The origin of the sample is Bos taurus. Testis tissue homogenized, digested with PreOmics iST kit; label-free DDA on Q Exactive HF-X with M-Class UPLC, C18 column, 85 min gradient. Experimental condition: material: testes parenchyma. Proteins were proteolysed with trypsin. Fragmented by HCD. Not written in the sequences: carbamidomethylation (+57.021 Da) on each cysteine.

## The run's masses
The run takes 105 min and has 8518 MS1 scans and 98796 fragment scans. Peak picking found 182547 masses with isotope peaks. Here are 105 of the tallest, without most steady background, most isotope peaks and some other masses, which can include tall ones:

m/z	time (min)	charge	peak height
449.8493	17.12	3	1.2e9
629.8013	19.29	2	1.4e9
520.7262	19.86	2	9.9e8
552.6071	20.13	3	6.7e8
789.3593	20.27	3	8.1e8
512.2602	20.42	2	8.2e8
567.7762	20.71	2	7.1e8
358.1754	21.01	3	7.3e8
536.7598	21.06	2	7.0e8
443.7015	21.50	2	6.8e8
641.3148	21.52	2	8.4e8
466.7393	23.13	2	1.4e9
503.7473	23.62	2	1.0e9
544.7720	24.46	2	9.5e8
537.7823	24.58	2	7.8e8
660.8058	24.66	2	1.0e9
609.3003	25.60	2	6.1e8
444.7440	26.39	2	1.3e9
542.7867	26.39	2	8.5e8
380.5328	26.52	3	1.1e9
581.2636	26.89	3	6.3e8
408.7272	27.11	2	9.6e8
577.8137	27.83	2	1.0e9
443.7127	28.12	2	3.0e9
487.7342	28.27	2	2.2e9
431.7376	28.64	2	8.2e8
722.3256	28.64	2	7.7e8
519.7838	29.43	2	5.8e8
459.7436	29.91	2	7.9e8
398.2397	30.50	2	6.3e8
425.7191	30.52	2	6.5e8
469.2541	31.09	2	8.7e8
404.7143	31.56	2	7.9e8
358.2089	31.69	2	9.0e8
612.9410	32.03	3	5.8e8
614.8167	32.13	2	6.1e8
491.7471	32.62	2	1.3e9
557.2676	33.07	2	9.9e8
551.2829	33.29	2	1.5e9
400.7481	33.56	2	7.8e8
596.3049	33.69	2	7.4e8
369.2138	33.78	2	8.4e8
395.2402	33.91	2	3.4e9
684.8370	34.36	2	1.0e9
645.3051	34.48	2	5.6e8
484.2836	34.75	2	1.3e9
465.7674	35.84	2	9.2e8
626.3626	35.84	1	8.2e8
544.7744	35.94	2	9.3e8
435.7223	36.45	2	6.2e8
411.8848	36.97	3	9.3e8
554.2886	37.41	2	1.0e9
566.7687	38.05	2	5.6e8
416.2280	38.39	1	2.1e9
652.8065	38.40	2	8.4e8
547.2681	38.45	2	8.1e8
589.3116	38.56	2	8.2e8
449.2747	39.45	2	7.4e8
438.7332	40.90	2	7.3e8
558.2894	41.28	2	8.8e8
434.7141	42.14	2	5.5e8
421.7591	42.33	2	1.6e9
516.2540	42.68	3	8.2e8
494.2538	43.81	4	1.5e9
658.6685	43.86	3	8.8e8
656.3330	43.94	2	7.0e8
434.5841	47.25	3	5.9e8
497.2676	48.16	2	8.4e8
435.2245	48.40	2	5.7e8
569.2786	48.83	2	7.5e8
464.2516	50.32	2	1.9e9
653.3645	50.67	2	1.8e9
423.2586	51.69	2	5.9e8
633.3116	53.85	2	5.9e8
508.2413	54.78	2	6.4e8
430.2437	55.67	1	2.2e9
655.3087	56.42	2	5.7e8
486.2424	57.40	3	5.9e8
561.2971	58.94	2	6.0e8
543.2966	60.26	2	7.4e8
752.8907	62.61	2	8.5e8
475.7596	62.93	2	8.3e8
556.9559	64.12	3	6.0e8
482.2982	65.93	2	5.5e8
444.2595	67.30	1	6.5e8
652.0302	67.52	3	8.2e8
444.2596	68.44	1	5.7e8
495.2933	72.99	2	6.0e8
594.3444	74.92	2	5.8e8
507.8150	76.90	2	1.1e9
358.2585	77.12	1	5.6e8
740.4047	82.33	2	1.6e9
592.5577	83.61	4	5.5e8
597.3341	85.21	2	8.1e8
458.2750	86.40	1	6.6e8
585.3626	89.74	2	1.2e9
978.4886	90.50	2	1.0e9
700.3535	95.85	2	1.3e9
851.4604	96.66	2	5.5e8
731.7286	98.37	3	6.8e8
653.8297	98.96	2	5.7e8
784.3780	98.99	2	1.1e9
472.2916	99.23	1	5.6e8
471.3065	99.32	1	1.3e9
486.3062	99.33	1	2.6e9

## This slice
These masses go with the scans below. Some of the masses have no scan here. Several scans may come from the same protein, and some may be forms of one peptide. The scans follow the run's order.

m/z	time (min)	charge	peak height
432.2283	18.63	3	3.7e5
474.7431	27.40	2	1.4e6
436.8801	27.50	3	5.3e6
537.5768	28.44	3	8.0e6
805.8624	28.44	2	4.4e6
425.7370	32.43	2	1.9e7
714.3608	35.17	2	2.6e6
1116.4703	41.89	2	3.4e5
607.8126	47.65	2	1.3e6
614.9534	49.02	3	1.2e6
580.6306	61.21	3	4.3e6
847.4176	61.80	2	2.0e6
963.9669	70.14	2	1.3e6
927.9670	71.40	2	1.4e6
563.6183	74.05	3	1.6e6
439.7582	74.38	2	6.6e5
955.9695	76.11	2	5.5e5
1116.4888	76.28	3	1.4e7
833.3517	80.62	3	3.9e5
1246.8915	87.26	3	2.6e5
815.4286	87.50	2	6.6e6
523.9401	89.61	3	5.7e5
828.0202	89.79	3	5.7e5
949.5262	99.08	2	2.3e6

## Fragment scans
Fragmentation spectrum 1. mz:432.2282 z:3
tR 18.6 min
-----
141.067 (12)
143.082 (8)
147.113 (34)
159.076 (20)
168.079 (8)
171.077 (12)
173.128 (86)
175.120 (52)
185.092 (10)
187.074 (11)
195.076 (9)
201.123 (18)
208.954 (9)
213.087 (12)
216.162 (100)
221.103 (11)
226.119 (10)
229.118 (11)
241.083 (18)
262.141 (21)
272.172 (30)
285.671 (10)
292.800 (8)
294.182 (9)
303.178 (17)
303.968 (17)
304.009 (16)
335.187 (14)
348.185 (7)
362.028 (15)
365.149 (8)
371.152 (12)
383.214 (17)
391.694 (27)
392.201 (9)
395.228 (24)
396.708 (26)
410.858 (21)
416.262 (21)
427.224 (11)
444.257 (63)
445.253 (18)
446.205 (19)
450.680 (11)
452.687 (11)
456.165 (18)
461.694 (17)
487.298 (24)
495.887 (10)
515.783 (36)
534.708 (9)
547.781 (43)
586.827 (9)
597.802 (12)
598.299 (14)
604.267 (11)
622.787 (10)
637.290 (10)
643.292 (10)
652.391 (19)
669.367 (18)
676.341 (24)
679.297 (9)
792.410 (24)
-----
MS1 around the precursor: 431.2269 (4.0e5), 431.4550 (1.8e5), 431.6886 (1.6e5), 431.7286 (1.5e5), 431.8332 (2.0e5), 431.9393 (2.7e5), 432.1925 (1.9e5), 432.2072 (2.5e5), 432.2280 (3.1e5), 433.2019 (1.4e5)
Top candidate: TVSAM(ox)HHVLQR [almost certain]
Interpreted peaks: a2+ = 173.128; y1+ = 175.120; b2+ = 201.123; y2+ = 303.178; y6++ = 395.228; y3+ = 416.262; y9-CH4SO++ = 515.783; y9++ = 547.781; b6+ = 643.292; y5+ = 652.391

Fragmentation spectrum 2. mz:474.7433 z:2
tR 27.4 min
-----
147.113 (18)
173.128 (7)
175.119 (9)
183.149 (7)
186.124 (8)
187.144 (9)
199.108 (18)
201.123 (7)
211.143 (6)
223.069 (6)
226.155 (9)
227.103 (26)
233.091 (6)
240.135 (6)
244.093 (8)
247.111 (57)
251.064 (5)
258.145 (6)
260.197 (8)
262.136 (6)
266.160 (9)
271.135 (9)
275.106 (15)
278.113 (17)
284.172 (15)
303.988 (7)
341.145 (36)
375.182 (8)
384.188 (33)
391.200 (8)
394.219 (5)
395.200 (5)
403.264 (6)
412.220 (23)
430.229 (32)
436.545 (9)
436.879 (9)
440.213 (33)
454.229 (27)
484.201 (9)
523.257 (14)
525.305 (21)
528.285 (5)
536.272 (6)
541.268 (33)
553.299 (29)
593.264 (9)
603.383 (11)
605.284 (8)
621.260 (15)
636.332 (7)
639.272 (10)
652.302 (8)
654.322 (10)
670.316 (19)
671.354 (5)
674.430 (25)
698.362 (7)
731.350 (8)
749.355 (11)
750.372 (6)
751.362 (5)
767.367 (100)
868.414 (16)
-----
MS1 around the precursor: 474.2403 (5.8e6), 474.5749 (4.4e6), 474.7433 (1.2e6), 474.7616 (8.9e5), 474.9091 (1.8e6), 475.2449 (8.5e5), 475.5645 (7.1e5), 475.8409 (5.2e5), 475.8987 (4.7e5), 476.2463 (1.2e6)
Top candidate: YNLQPKGE [highly likely]
Interpreted peaks: y5-NH3++ = 271.135; b2+ = 278.113; b3+ = 391.200; y4-H2O+ = 412.220; y4+ = 430.229; y5-NH3+ = 541.268
Probably co-isolated: LPENVTPEEQHK (3+), giving y1+ = 147.113; b2+ = 211.143; y2+ = 284.172; b4+ = 454.229; b5+ = 553.299; y5+ = 670.316; y6+ = 767.367; y7+ = 868.414

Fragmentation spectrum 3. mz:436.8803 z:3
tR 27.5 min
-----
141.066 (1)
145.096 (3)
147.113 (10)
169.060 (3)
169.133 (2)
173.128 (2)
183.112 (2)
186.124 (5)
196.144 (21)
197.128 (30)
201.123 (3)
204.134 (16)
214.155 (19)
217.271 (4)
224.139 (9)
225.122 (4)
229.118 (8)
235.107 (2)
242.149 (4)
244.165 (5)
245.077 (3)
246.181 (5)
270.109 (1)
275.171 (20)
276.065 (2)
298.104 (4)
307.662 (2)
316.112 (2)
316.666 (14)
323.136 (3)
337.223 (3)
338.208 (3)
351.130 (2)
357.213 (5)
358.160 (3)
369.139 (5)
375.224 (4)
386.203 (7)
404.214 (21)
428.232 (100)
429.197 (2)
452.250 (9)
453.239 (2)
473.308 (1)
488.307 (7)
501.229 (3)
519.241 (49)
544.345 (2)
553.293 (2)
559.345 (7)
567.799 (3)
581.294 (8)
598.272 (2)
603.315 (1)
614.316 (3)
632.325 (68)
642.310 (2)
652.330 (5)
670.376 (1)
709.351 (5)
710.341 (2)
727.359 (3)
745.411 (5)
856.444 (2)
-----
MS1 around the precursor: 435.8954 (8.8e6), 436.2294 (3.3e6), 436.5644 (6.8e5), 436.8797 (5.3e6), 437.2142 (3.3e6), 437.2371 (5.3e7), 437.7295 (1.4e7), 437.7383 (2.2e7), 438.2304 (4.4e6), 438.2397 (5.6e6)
Top candidate: ICDFDNATKPK [more likely than not]
Interpreted peaks: y1+ = 147.113; y2+ = 244.165; y4+ = 473.308; y5+ = 544.345; y10++ = 598.272
Probably co-isolated: EGEALEVK (2+), giving y2+ = 246.181; b3+ = 316.112; y3+ = 375.224; y4+ = 488.307; y5+ = 559.345; y7+ = 745.411

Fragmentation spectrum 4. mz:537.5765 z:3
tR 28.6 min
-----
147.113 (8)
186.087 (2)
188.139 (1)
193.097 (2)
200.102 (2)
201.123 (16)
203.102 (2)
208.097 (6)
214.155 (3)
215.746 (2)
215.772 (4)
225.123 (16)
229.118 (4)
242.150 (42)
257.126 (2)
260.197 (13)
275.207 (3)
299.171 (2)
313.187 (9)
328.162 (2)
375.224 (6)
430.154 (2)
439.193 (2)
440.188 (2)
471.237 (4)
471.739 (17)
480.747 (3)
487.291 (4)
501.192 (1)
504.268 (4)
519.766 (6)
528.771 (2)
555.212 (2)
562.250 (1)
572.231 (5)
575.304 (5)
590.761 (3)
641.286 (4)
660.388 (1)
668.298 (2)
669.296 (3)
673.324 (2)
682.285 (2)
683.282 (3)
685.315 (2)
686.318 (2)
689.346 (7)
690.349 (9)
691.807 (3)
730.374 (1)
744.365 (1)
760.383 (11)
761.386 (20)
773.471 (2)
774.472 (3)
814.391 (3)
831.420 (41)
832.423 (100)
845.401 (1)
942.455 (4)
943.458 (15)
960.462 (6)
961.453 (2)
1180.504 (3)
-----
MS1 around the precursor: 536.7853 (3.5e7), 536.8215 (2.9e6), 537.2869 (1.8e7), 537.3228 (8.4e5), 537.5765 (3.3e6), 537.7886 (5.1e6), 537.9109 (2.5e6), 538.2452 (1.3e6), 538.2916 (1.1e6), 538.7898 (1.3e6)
Top candidate: DLTTGYDDNEPDKK [highly likely]
Interpreted peaks: y1+ = 147.113; a2+ = 201.123; b2+ = 229.118; y2+ = 275.207; y4+ = 487.291; y9++ = 562.250; y10++ = 590.761; y11++ = 641.286; y12++ = 691.807; y6+ = 730.374; y7+ = 845.401; y10+ = 1180.504
Probably co-isolated: LQAANAEDIK (2+), giving b2+ = 242.150; y2+ = 260.197; b3+ = 313.187; y3+ = 375.224; y4+ = 504.268; y5+ = 575.304; y6+ = 689.346; y7+ = 760.383; y8+ = 831.420

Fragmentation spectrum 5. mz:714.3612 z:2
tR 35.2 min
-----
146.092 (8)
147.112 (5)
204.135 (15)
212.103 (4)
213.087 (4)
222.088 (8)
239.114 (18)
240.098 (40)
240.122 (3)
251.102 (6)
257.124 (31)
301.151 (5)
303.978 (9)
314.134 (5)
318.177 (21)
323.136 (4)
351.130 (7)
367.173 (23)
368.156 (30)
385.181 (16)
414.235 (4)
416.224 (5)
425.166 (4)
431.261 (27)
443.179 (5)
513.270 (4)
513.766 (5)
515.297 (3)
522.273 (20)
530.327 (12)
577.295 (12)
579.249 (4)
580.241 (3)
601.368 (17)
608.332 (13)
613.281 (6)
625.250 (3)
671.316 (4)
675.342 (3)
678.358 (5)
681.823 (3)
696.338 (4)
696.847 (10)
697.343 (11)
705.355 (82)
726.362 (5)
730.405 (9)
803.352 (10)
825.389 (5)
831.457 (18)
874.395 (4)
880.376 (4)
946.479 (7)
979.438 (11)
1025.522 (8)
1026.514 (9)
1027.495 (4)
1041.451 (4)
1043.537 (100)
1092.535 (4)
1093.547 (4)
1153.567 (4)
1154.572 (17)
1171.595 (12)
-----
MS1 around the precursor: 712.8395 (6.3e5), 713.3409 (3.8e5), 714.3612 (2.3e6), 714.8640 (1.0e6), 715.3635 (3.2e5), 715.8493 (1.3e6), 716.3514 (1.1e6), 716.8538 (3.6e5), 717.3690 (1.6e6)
Top candidate: QQQPDTEAVLNGK [almost certain]
Interpreted peaks: y1+ = 147.112; y2+ = 204.135; internal PD = 213.087; b2-H2O+ = 239.114; b2-NH3+ = 240.098; b2+ = 257.124; y3-NH3+ = 301.151; internal PDT = 314.134; y3+ = 318.177; b3-H2O+ = 367.173; b3-NH3+ = 368.156; b3+ = 385.181; y4-NH3+ = 414.235; y4+ = 431.261; internal PDTE = 443.179; y10-H2O++ = 513.270; y10++ = 522.273; y5+ = 530.327; y11-H2O++ = 577.295; b5-H2O+ = 579.249; b5-NH3+ = 580.241; y6+ = 601.368; internal PDTEAV = 613.281; precursor-H2O++ = 705.355; y7+ = 730.405; y8+ = 831.457; b8-H2O+ = 880.376; y9+ = 946.479; b9-H2O+ = 979.438; y10-H2O+ = 1025.522; y10-NH3+ = 1026.514; y10+ = 1043.537; b10-H2O+ = 1092.535; b10-H2O+ isotope = 1093.547; y11-NH3+ = 1154.572; y11+ = 1171.595

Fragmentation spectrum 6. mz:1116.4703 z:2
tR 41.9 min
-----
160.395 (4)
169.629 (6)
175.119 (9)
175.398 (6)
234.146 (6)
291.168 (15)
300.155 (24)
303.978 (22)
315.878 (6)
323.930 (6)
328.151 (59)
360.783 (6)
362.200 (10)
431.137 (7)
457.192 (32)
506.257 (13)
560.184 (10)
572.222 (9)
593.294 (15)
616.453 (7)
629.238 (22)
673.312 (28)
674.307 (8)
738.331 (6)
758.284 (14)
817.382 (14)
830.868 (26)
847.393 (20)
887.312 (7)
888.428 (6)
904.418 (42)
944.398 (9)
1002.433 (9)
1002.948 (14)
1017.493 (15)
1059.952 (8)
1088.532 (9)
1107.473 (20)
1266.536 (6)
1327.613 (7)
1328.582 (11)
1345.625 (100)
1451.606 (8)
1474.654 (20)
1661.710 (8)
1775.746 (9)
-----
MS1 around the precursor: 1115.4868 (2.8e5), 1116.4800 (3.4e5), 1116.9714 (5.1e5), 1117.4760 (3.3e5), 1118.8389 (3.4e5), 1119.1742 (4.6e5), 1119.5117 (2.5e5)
Top candidate: (ac)-ADVEDGEEPCALSSHSGSAGSK [almost certain]
Interpreted peaks: y2+ = 234.146; y3+ = 291.168; a3+ = 300.155; b3+ = 328.151; y4+ = 362.200; b4+ = 457.192; y6+ = 506.257; b5+ = 572.222; y7+ = 593.294; b6+ = 629.238; y14++ = 673.312; b7+ = 758.284; y9+ = 817.382; y17++ = 830.868; b8+ = 887.312; y10+ = 904.418; y19-NH3++ = 944.398; y20++ = 1002.433; y11+ = 1017.493; y21++ = 1059.952; y12+ = 1088.532; precursor-H2O++ = 1107.473; y14-H2O+ = 1327.613; y14-NH3+ = 1328.582; y14+ = 1345.625; y15+ = 1474.654; y18+ = 1775.746

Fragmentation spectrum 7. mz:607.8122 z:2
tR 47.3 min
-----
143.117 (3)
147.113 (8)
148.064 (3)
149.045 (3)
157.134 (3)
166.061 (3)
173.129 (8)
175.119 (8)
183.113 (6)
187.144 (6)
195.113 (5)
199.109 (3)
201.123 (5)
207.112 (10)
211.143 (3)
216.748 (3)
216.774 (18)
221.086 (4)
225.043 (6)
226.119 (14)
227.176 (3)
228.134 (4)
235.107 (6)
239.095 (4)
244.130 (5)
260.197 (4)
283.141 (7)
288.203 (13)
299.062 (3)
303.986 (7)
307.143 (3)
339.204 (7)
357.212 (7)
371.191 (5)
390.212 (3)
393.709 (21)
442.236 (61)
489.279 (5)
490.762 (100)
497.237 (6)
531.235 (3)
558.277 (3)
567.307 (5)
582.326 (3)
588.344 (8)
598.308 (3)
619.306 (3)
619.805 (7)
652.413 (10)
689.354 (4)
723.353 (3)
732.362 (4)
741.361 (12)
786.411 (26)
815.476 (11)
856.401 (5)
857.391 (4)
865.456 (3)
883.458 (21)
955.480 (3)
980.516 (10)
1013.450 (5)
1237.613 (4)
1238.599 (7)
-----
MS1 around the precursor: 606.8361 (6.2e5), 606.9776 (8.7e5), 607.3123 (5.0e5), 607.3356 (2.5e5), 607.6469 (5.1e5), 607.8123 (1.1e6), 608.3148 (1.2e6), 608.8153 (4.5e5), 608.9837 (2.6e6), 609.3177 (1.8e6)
Top candidate: SFPPPGSAEGLR [almost certain]
Interpreted peaks: y1+ = 175.119; internal PP = 195.113; a2+ = 207.112; b2+ = 235.107; y2+ = 288.203; internal AEGL = 371.191; y8++ = 393.709; y9++ = 442.236; y10++ = 490.762; y7+ = 689.354; b8-H2O+ = 723.353; b8+ = 741.361; y8+ = 786.411; y9-H2O+ = 865.456; y9+ = 883.458; y10+ = 980.516

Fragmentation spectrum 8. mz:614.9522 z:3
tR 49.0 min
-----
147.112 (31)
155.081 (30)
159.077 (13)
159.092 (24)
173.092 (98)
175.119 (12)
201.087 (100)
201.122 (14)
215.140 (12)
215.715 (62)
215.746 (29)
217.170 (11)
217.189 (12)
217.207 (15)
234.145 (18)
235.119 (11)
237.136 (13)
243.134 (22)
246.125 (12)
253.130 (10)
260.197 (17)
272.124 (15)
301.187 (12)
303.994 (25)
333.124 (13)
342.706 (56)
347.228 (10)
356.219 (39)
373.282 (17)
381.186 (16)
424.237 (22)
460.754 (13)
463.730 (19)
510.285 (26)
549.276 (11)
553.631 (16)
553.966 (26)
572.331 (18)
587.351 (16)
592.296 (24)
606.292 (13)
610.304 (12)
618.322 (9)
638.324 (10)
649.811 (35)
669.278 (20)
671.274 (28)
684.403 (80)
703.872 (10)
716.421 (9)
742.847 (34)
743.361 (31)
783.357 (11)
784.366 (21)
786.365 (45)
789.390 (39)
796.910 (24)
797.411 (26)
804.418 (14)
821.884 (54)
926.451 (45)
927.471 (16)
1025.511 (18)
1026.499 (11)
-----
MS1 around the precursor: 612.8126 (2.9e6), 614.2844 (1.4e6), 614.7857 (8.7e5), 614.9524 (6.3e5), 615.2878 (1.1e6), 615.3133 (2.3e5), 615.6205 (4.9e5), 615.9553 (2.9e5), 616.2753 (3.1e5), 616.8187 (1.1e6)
Top candidate: AEASWDSAVHGCPQLSK [almost certain]
Interpreted peaks: y1+ = 147.112; imm. W = 159.092; a2+ = 173.092; b2+ = 201.087; y2+ = 234.145; b3+ = 272.124; y3+ = 347.228; y8++ = 463.730; y11++ = 592.296; y12++ = 649.811; y13++ = 742.847; y14++ = 786.365; y7+ = 789.390; y15++ = 821.884; y8+ = 926.451; y9+ = 1025.511

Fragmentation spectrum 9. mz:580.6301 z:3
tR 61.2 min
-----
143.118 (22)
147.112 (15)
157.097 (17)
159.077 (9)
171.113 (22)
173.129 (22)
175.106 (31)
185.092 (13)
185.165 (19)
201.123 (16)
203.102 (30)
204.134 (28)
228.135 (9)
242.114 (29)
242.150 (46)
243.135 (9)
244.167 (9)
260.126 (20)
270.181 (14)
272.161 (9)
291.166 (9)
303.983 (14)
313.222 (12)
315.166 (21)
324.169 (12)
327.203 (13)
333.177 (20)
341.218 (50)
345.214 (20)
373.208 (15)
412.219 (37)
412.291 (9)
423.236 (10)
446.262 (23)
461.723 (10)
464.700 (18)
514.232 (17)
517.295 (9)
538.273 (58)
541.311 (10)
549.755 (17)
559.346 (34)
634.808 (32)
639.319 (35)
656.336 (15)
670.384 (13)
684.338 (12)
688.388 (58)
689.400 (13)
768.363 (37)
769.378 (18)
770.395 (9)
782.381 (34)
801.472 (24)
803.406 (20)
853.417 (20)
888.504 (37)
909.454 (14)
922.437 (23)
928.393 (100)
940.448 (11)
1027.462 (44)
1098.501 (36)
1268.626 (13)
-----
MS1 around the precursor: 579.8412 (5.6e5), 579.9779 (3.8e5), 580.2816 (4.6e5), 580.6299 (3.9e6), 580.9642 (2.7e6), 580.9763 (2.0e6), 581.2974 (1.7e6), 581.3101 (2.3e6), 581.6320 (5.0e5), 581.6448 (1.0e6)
Top candidate: TTGLVGLAVCETPHER [almost certain]
Interpreted peaks: a2+ = 175.106; b2-H2O+ = 185.092; b2+ = 203.102; b3-H2O+ = 242.114; internal GLA = 242.150; b3+ = 260.126; internal GLV = 270.181; internal TGL = 272.161; internal GLVG = 327.203; internal VGLA = 341.218; a4+ = 345.214; b4+ = 373.208; y7++ = 464.700; y8++ = 514.232; y4+ = 538.273; y9++ = 549.755; y11++ = 634.808; y5+ = 639.319; y12++ = 684.338; y6+ = 768.363; y7+ = 928.393; y8+ = 1027.462; y9+ = 1098.501
Probably co-isolated: VSHVSTGGGASLELLEGK (3+), giving y1+ = 147.112; y2+ = 204.134; b3+ = 324.169; y3+ = 333.177; b4+ = 423.236; y4+ = 446.262; y5+ = 559.346; y6+ = 688.388; b9+ = 782.381; y7+ = 801.472; b10+ = 853.417; y8+ = 888.504; b11+ = 940.448

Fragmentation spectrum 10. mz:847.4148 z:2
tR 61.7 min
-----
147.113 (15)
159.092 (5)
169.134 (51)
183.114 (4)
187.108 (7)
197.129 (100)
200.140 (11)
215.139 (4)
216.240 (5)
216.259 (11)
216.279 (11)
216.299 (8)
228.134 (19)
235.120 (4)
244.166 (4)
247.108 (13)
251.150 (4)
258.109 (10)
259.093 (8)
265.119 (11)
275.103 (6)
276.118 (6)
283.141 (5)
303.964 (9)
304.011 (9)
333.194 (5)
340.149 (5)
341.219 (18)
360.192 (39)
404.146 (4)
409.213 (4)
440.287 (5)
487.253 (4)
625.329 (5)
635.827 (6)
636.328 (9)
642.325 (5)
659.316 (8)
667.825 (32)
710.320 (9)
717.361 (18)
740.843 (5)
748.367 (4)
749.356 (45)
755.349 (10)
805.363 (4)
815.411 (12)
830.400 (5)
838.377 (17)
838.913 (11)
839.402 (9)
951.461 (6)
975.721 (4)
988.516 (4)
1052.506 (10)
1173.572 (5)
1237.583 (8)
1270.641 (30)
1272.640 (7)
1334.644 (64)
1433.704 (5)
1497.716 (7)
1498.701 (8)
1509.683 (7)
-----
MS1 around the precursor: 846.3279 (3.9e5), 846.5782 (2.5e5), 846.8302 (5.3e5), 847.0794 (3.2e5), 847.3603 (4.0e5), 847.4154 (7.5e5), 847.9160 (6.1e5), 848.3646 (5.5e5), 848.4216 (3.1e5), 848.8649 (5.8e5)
Top candidate: PVYPGQTLQTEM(ox)WK [almost certain]
Interpreted peaks: y1+ = 147.113; imm. W = 159.092; a2+ = 169.134; b2+ = 197.129; internal TL = 215.139; internal PGQ = 283.141; y2+ = 333.194; b3+ = 360.192; internal PGQTLQ = 625.329; y11-CH4SO++ = 635.827; b6+ = 642.325; y11-NH3++ = 659.316; y11++ = 667.825; y5+ = 710.320; y12-CH4SO++ = 717.361; y12-NH3++ = 740.843; y12++ = 749.356; y6+ = 838.377; y7+ = 951.461; y8-CH4SO+ = 988.516; y8+ = 1052.506; y10+ = 1237.583; y11-CH4SO+ = 1270.641; y11+ = 1334.644; y12-CH4SO+ = 1433.704; y12+ = 1497.716

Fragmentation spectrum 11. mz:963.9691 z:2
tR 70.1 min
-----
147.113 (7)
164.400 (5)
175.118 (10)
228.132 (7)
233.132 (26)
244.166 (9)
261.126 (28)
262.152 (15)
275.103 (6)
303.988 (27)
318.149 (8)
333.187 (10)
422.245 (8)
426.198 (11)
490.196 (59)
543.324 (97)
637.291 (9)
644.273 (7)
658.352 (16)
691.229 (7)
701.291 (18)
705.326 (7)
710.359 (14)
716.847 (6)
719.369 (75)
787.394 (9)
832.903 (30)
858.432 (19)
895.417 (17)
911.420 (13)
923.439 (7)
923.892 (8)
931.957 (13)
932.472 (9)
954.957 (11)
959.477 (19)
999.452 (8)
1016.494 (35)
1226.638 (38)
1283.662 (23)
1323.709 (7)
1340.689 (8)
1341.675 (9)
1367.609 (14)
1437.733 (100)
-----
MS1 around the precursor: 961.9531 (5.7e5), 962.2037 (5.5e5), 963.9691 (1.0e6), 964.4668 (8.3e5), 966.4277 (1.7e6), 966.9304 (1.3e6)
Top candidate: M(ox)LGGDPGGPLGTAEDPLASR [almost certain]
Interpreted peaks: y1+ = 175.118; internal LGG = 228.132; a2+ = 233.132; b2+ = 261.126; y2+ = 262.152; b3+ = 318.149; y3+ = 333.187; b5-CH4SO+ = 426.198; b5+ = 490.196; y5+ = 543.324; b8-CH4SO+ = 637.291; b7+ = 644.273; y6+ = 658.352; b8+ = 701.291; y15-H2O++ = 710.359; y15++ = 719.369; y7+ = 787.394; y8+ = 858.432; b10+ = 911.420; precursor-H2O++ = 954.957; y9+ = 959.477; y10+ = 1016.494; y12+ = 1226.638; y13+ = 1283.662; y14+ = 1340.689; y15+ = 1437.733

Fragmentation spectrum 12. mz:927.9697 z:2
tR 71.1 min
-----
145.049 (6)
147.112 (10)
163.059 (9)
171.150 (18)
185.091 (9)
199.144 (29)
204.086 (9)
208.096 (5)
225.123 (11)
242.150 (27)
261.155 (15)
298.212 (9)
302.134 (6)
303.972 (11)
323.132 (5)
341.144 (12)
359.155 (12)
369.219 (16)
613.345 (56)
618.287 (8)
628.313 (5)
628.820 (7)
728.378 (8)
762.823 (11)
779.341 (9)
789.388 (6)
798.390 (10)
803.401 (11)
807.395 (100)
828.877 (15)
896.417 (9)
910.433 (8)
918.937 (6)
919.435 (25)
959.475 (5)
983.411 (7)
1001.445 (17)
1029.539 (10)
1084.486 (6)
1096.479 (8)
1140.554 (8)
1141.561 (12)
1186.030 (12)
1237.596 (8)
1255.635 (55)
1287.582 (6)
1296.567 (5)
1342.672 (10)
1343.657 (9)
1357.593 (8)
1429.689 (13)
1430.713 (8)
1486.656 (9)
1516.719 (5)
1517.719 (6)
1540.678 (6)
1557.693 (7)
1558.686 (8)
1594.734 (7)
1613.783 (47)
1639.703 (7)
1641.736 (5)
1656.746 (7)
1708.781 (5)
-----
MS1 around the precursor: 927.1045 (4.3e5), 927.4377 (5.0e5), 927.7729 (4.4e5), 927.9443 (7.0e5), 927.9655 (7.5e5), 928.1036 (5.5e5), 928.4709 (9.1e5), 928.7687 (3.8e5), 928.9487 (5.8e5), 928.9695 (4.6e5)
Top candidate: LQPSSSPETSLDPFPPR [almost certain]
Interpreted peaks: internal PS = 185.091; b2-NH3+ = 225.123; b2+ = 242.150; internal PSSS = 359.155; y3+ = 369.219; y5+ = 613.345; y11++ = 628.313; y11++ isotope = 628.820; y6+ = 728.378; y15-H2O++ = 798.390; y15++ = 807.395; b9-NH3+ = 910.433; precursor-NH3++ = 919.435; y9+ = 1029.539; y10-H2O+ = 1140.554; y10-NH3+ = 1141.561; y11+ = 1255.635; y12+ = 1342.672; y13+ = 1429.689; y14+ = 1516.719; y14+ isotope = 1517.719; y15+ = 1613.783

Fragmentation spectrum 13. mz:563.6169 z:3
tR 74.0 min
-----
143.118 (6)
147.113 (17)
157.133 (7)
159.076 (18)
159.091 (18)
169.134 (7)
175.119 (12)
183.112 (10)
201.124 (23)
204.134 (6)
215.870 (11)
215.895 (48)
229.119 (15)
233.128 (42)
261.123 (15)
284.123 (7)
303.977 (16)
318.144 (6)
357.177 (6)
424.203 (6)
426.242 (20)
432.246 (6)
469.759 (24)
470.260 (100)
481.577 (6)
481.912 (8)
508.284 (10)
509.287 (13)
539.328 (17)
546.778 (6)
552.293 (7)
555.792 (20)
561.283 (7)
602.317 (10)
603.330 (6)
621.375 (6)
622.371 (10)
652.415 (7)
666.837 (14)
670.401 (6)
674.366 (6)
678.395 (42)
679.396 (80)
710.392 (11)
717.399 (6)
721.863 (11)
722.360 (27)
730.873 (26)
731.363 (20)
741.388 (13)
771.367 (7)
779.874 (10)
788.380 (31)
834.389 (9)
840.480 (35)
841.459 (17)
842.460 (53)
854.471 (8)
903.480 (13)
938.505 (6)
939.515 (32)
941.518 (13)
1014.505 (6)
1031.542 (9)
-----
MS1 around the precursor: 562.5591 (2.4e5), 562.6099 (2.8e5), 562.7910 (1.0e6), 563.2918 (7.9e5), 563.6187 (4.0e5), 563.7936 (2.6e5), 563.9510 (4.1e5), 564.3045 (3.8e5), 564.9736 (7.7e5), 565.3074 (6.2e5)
Top candidate: LDQETAQWLRWDK [almost certain]
Interpreted peaks: y1+ = 147.113; imm. W = 159.091; a2+ = 201.124; b2+ = 229.119; b3+ = 357.177; y9++ = 602.317; y10++ = 666.837; y5+ = 717.399; y11-H2O++ = 721.863; y11-NH3++ = 722.360; y11++ = 730.873; y12-NH3++ = 779.874; y12++ = 788.380; y6+ = 903.480; y7-NH3+ = 1014.505; y7+ = 1031.542
Probably co-isolated: DAPYGLSFVR (2+), giving y1+ = 175.119; b3+ = 284.123; y4+ = 508.284; y5+ = 621.375; y6+ = 678.395; y7+ = 841.459; y8+ = 938.505

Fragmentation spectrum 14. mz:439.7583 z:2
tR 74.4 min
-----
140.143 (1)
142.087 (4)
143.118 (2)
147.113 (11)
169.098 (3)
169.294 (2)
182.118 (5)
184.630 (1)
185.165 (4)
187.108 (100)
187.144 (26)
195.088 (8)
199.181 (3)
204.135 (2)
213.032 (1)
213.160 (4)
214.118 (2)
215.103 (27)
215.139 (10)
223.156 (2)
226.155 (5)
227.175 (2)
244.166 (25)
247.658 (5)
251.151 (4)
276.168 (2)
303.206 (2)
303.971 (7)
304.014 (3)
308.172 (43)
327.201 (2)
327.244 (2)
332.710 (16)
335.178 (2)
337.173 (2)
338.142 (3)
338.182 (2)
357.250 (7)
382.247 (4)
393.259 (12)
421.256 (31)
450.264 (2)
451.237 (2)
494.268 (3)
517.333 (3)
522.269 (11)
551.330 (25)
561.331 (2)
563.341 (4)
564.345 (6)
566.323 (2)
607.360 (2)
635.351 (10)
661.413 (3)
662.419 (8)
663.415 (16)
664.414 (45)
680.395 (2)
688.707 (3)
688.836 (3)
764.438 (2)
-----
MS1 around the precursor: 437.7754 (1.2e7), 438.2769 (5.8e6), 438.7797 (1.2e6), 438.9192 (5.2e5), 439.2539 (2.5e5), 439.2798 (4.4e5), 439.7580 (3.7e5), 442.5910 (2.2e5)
Top candidate: DVLGHIPK [almost certain]
Interpreted peaks: y1+ = 147.113; internal VL-CO = 185.165; a2+ = 187.108; internal GH = 195.088; internal VL = 213.160; b2+ = 215.103; internal HI-CO = 223.156; y2-H2O+ = 226.155; y2+ = 244.166; y4++ = 247.658; internal HI = 251.151; y5++ = 276.168; internal LGH = 308.172; y6++ = 332.710; y3+ = 357.250; y7++ = 382.247; internal LGHI = 421.256; b5+ = 522.269; y5+ = 551.330; a6+ = 607.360; b6+ = 635.351; y6+ = 664.414

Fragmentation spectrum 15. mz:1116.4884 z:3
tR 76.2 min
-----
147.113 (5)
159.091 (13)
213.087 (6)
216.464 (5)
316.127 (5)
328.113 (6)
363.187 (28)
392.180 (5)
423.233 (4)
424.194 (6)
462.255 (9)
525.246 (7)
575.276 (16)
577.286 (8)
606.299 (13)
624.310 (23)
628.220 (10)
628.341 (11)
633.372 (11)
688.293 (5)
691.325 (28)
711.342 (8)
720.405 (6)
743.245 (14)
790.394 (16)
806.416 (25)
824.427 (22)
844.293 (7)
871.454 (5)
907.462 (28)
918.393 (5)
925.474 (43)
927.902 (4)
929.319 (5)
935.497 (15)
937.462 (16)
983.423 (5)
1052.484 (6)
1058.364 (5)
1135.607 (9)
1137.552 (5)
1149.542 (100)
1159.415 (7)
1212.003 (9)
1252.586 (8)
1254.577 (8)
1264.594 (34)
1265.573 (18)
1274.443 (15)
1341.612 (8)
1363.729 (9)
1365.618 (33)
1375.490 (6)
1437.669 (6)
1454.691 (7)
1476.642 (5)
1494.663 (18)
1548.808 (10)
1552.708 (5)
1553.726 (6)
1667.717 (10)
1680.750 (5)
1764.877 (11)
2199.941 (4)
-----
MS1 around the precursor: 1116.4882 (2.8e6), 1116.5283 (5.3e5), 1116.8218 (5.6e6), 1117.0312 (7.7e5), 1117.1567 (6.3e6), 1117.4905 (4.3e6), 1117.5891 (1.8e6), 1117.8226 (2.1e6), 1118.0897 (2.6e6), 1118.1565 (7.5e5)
Top candidate: ASAGHTVSITPDDGGADDWETDPDFVNDVSEK [almost certain]
Interpreted peaks: y1+ = 147.113; imm. W = 159.091; internal PD = 213.087; internal WE = 316.127; internal PDD = 328.113; y3+ = 363.187; b5+ = 424.194; y4+ = 462.255; b6+ = 525.246; y10++ = 575.276; y5+ = 577.286; b7-H2O+ = 606.299; b7+ = 624.310; internal PDFVND = 688.293; y6+ = 691.325; b8+ = 711.342; y7+ = 790.394; b9-H2O+ = 806.416; b9+ = 824.427; b10-H2O+ = 907.462; b19-H2O++ = 918.393; b10+ = 925.474; y8+ = 937.462; y9+ = 1052.484; b12+ = 1137.552; y10+ = 1149.542; y22++ = 1212.003; b13+ = 1252.586; y12+ = 1365.618; b16+ = 1437.669; y13-H2O+ = 1476.642; y13+ = 1494.663; b18+ = 1667.717; y14+ = 1680.750

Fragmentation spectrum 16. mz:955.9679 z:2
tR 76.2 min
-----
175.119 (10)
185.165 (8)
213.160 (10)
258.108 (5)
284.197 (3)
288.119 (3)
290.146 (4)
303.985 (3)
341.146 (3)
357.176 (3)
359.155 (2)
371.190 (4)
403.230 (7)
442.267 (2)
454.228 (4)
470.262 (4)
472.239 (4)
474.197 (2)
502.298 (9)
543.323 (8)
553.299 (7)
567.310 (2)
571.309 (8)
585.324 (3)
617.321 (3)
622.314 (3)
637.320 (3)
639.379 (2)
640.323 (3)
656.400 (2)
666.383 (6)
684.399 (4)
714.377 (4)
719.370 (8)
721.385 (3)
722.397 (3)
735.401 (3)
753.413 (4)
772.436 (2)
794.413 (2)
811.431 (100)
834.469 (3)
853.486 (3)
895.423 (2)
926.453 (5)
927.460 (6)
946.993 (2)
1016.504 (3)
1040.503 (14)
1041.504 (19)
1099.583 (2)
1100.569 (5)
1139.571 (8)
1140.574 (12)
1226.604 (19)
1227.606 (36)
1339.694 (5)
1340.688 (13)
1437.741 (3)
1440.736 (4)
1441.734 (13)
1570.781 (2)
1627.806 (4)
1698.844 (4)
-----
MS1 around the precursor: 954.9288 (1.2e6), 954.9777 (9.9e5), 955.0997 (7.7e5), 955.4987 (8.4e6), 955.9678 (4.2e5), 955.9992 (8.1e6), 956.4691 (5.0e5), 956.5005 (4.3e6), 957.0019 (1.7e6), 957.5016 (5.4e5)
Relative to scan 11, the neutral mass is about 16.00 Da lighter. The peaks in common include that scan's y1+, y5+, y10+, y14+, y15+ and y15++. Shifted by that mass: scan 11's b5+ to 474.197, b10+ to 895.423.
Top candidate: MLGGDPGGPLGTAEDPLASR [highly likely]
Interpreted peaks: y1+ = 175.119; b5+ = 474.197; y5+ = 543.323; y15++ = 719.370; b10+ = 895.423; y10+ = 1016.504; y14+ = 1340.688; y15+ = 1437.741
Probably co-isolated: VLAGETLSVNDPPDVLDR (2+), giving b2+ = 213.160; b3+ = 284.197; y2+ = 290.146; y3+ = 403.230; b5+ = 470.262; y4+ = 502.298; b6+ = 571.309; y5+ = 617.321; y6+ = 714.377; y7+ = 811.431; y8+ = 926.453; y9+ = 1040.503; y10+ = 1139.571; y11+ = 1226.604; y13+ = 1440.736

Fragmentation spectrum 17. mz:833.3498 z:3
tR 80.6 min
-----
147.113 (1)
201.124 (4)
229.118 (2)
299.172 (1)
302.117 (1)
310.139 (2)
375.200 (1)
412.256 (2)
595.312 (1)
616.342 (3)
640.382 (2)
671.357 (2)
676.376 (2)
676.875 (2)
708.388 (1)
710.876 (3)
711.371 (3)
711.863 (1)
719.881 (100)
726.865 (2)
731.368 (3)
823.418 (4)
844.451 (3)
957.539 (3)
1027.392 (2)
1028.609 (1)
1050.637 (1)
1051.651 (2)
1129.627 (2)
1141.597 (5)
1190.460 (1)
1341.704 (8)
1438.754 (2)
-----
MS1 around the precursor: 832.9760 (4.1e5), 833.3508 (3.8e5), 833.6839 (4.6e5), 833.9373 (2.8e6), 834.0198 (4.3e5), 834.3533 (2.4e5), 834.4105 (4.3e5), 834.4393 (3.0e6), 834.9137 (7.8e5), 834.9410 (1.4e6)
Top candidate: CVEEAYSLLNEYGDDM(ox)YGPEK [about even]
Interpreted peaks: y1+ = 147.113; y9+ = 1027.392; y10+ = 1190.460
Probably co-isolated: DLPPDTALLDLQNNK (2+), giving b2+ = 229.118; y3+ = 375.200; y5+ = 616.342; y6+ = 731.368; b8+ = 823.418; y7+ = 844.451; y8+ = 957.539; y10+ = 1129.627; y12+ = 1341.704; y13+ = 1438.754

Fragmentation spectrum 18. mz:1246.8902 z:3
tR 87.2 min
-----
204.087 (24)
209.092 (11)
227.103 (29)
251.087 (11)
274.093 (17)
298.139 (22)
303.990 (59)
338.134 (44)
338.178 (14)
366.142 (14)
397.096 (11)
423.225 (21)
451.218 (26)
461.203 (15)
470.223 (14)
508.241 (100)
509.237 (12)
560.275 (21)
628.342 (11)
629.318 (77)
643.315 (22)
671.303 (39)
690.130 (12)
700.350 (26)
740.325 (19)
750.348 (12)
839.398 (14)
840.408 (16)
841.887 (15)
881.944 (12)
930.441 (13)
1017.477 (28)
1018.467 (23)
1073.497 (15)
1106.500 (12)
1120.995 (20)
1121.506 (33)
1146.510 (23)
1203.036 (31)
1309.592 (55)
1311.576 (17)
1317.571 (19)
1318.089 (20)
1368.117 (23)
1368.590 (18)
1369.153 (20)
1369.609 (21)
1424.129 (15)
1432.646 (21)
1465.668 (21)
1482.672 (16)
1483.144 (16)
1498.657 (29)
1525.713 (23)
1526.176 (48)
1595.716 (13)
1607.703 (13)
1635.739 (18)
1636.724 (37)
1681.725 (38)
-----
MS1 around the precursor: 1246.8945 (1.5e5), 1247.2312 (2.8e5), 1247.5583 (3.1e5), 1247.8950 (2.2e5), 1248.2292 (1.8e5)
Top candidate: EPELGYSVETTEYPEAYVSEGVYESTEAPGHYR [almost certain]
Interpreted peaks: b2-H2O+ = 209.092; b2+ = 227.103; internal PEA = 298.139; b3-H2O+ = 338.134; y2+ = 338.178; b4-H2O+ = 451.218; internal YPEA = 461.203; b5-H2O+ = 508.241; y9++ = 509.237; y5+ = 629.318; b6-H2O+ = 671.303; y6+ = 700.350; y8+ = 930.441; y9+ = 1017.477; y20++ = 1120.995; y20++ isotope = 1121.506; y10+ = 1146.510; y11+ = 1309.592; y23++ = 1317.571; y24++ = 1368.117; y25-NH3++ = 1424.129; y25++ = 1432.646; y13+ = 1465.668; b13+ = 1498.657; b14+ = 1595.716; y29++ = 1635.739; y15+ = 1681.725

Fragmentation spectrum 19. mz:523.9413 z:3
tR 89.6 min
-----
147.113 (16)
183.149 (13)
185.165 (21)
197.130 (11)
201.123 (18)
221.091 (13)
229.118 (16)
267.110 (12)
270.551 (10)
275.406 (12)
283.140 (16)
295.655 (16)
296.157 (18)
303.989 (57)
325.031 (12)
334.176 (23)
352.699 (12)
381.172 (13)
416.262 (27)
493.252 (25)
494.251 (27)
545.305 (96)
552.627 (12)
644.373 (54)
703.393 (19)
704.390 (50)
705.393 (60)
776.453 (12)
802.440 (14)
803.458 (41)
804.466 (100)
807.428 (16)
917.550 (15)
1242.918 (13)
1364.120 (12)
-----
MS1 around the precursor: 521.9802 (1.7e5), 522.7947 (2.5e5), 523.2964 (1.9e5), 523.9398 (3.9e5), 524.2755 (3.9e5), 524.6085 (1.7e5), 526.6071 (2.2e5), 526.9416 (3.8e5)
Top candidate: YGLFPANYVELRQ [highly likely]
Interpreted peaks: b2+ = 221.091; internal PAN = 283.140; b3+ = 334.176; y3+ = 416.262; y4+ = 545.305; y5+ = 644.373

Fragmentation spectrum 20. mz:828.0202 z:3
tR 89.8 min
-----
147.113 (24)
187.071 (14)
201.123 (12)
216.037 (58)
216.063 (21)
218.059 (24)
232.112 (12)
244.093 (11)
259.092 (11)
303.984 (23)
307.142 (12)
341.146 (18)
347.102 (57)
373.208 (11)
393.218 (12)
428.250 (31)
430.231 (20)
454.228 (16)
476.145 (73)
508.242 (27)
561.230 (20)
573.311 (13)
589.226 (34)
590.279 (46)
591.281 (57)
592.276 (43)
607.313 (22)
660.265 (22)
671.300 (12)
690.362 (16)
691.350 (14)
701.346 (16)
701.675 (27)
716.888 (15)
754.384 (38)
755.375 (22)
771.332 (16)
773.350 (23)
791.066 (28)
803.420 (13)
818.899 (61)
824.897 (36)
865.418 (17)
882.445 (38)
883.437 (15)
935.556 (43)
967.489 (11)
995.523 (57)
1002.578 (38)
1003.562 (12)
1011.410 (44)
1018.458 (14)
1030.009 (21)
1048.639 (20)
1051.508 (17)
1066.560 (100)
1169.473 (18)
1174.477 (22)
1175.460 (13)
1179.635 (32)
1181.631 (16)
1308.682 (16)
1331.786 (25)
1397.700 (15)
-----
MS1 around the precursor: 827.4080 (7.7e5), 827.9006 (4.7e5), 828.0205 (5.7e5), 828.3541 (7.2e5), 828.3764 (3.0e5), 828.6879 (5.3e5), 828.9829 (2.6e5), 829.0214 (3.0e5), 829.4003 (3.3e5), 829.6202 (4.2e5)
Top candidate: CVEEAYSLLNEYGDDMYGPEK [highly likely]
Interpreted peaks: y1+ = 147.113; a2+ = 232.112; y3+ = 373.208; y4+ = 430.231; a5+ = 561.230; b5+ = 589.226; y9+ = 1011.410; y10+ = 1174.477

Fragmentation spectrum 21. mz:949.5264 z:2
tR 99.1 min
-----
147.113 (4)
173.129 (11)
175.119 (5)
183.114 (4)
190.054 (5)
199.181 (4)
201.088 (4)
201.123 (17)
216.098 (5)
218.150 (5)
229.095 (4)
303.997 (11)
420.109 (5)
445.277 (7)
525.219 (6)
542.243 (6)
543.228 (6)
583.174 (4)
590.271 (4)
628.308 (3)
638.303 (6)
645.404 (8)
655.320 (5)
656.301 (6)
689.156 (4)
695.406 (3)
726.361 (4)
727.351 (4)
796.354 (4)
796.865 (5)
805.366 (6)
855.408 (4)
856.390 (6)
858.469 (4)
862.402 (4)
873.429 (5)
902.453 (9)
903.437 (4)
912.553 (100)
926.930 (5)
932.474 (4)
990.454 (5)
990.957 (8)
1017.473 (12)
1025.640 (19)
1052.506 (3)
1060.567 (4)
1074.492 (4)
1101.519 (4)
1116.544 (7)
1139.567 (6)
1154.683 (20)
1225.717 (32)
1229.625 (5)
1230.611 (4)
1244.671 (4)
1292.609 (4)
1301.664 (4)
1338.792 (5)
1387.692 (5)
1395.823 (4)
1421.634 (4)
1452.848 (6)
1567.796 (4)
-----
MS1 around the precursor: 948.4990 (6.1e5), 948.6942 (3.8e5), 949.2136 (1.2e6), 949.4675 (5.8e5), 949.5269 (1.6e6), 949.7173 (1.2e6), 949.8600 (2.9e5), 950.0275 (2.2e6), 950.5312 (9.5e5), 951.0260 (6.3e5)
Top candidate: SIMNGGLAEIPGLSINLAK [almost certain]
Interpreted peaks: y1+ = 147.113; a2+ = 173.129; b2-H2O+ = 183.114; internal AE = 201.088; b2+ = 201.123; y2+ = 218.150; internal NGG = 229.095; y4+ = 445.277; b6-H2O+ = 542.243; b6-NH3+ = 543.228; y6+ = 645.404; b7-H2O+ = 655.320; b7-NH3+ = 656.301; b8-H2O+ = 726.361; b8-NH3+ = 727.351; b9-H2O+ = 855.408; b9-NH3+ = 856.390; y9+ = 912.553; y10+ = 1025.640; y11+ = 1154.683; y12+ = 1225.717; y13+ = 1338.792; y14+ = 1395.823; y15+ = 1452.848; b16+ = 1567.796
Probably co-isolated: EVAETSM(ox)HHLLETDIEQVSQLSALVDAQLDYHR (4+), giving y1+ = 175.119; y4+ = 590.271; y7+ = 902.453; y8+ = 1017.473; y9+ = 1116.544; y10+ = 1229.625; y12+ = 1387.692

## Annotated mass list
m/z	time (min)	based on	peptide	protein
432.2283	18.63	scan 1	TVSAM(ox)HHVLQR	PDXK
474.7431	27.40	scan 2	YNLQPKGE	PGM2
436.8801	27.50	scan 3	ICDFDNATKPK (uncertain)	HSD17B4, if the peptide is right
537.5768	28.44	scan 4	DLTTGYDDNEPDKK	PGM2
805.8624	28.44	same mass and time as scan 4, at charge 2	DLTTGYDDNEPDKK	PGM2
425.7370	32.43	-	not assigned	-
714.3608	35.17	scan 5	QQQPDTEAVLNGK	CLNS1A
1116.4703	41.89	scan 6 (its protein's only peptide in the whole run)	(ac)-ADVEDGEEPCALSSHSGSAGSK	RNF7 (rests on one peptide)
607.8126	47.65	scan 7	SFPPPGSAEGLR	CLNS1A
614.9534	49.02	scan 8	AEASWDSAVHGCPQLSK	KIF13B
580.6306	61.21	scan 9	TTGLVGLAVCETPHER	NDUFA5
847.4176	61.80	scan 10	PVYPGQTLQTEM(ox)WK	HSD17B4
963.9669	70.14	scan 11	M(ox)LGGDPGGPLGTAEDPLASR	KIF13B
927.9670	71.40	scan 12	LQPSSSPETSLDPFPPR	ATXN2L
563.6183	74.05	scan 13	LDQETAQWLRWDK	PGM2
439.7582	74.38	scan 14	DVLGHIPK	NDUFA5
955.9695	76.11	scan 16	MLGGDPGGPLGTAEDPLASR	KIF13B
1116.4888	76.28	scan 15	ASAGHTVSITPDDGGADDWETDPDFVNDVSEK	CTTN
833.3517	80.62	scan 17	CVEEAYSLLNEYGDDM(ox)YGPEK (uncertain)	THUMPD1, if the peptide is right
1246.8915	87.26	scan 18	EPELGYSVETTEYPEAYVSEGVYESTEAPGHYR	CTTN
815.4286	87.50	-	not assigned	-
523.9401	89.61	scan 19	YGLFPANYVELRQ	CTTN
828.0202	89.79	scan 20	CVEEAYSLLNEYGDDMYGPEK	THUMPD1
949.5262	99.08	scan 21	SIMNGGLAEIPGLSINLAK	HSD17B4

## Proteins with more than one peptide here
- Scans 2, 4 and 13: 3 peptides of PGM2 protein (PGM2, A6QQ11). These scans cover residues 30-42, 535-548 and 620-627 of its 627 residues.
- Scans 5 and 7: 2 peptides of Methylosome subunit pICln (CLNS1A, Q1LZ90). These scans cover residues 6-30 of its 237 residues.
- Scans 8, 11 and 16: 2 peptides of Kinesin family member 13B (KIF13B, A0A3Q1NM85). These scans cover residues 1360-1376 and 1835-1854 of its 2018 residues.
- Scans 9 and 14: 2 peptides of NADH dehydrogenase [ubiquinone] 1 alpha subcomplex subunit 5 (NDUFA5, P23935). These scans cover residues 8-23 and 33-40 of its 116 residues.
- Scans 10 and 21: 2 peptides of Peroxisomal multifunctional enzyme type 2 (HSD17B4, A0AAF6DLX9). These scans cover residues 395-413 and 576-589 of its 746 residues. Scan 3 may belong here too.
- Scans 15, 18 and 19: 3 peptides of Src substrate cortactin (CTTN, Q1RMR3). These scans cover residues 4-35, 436-468 and 526-538 of its 538 residues.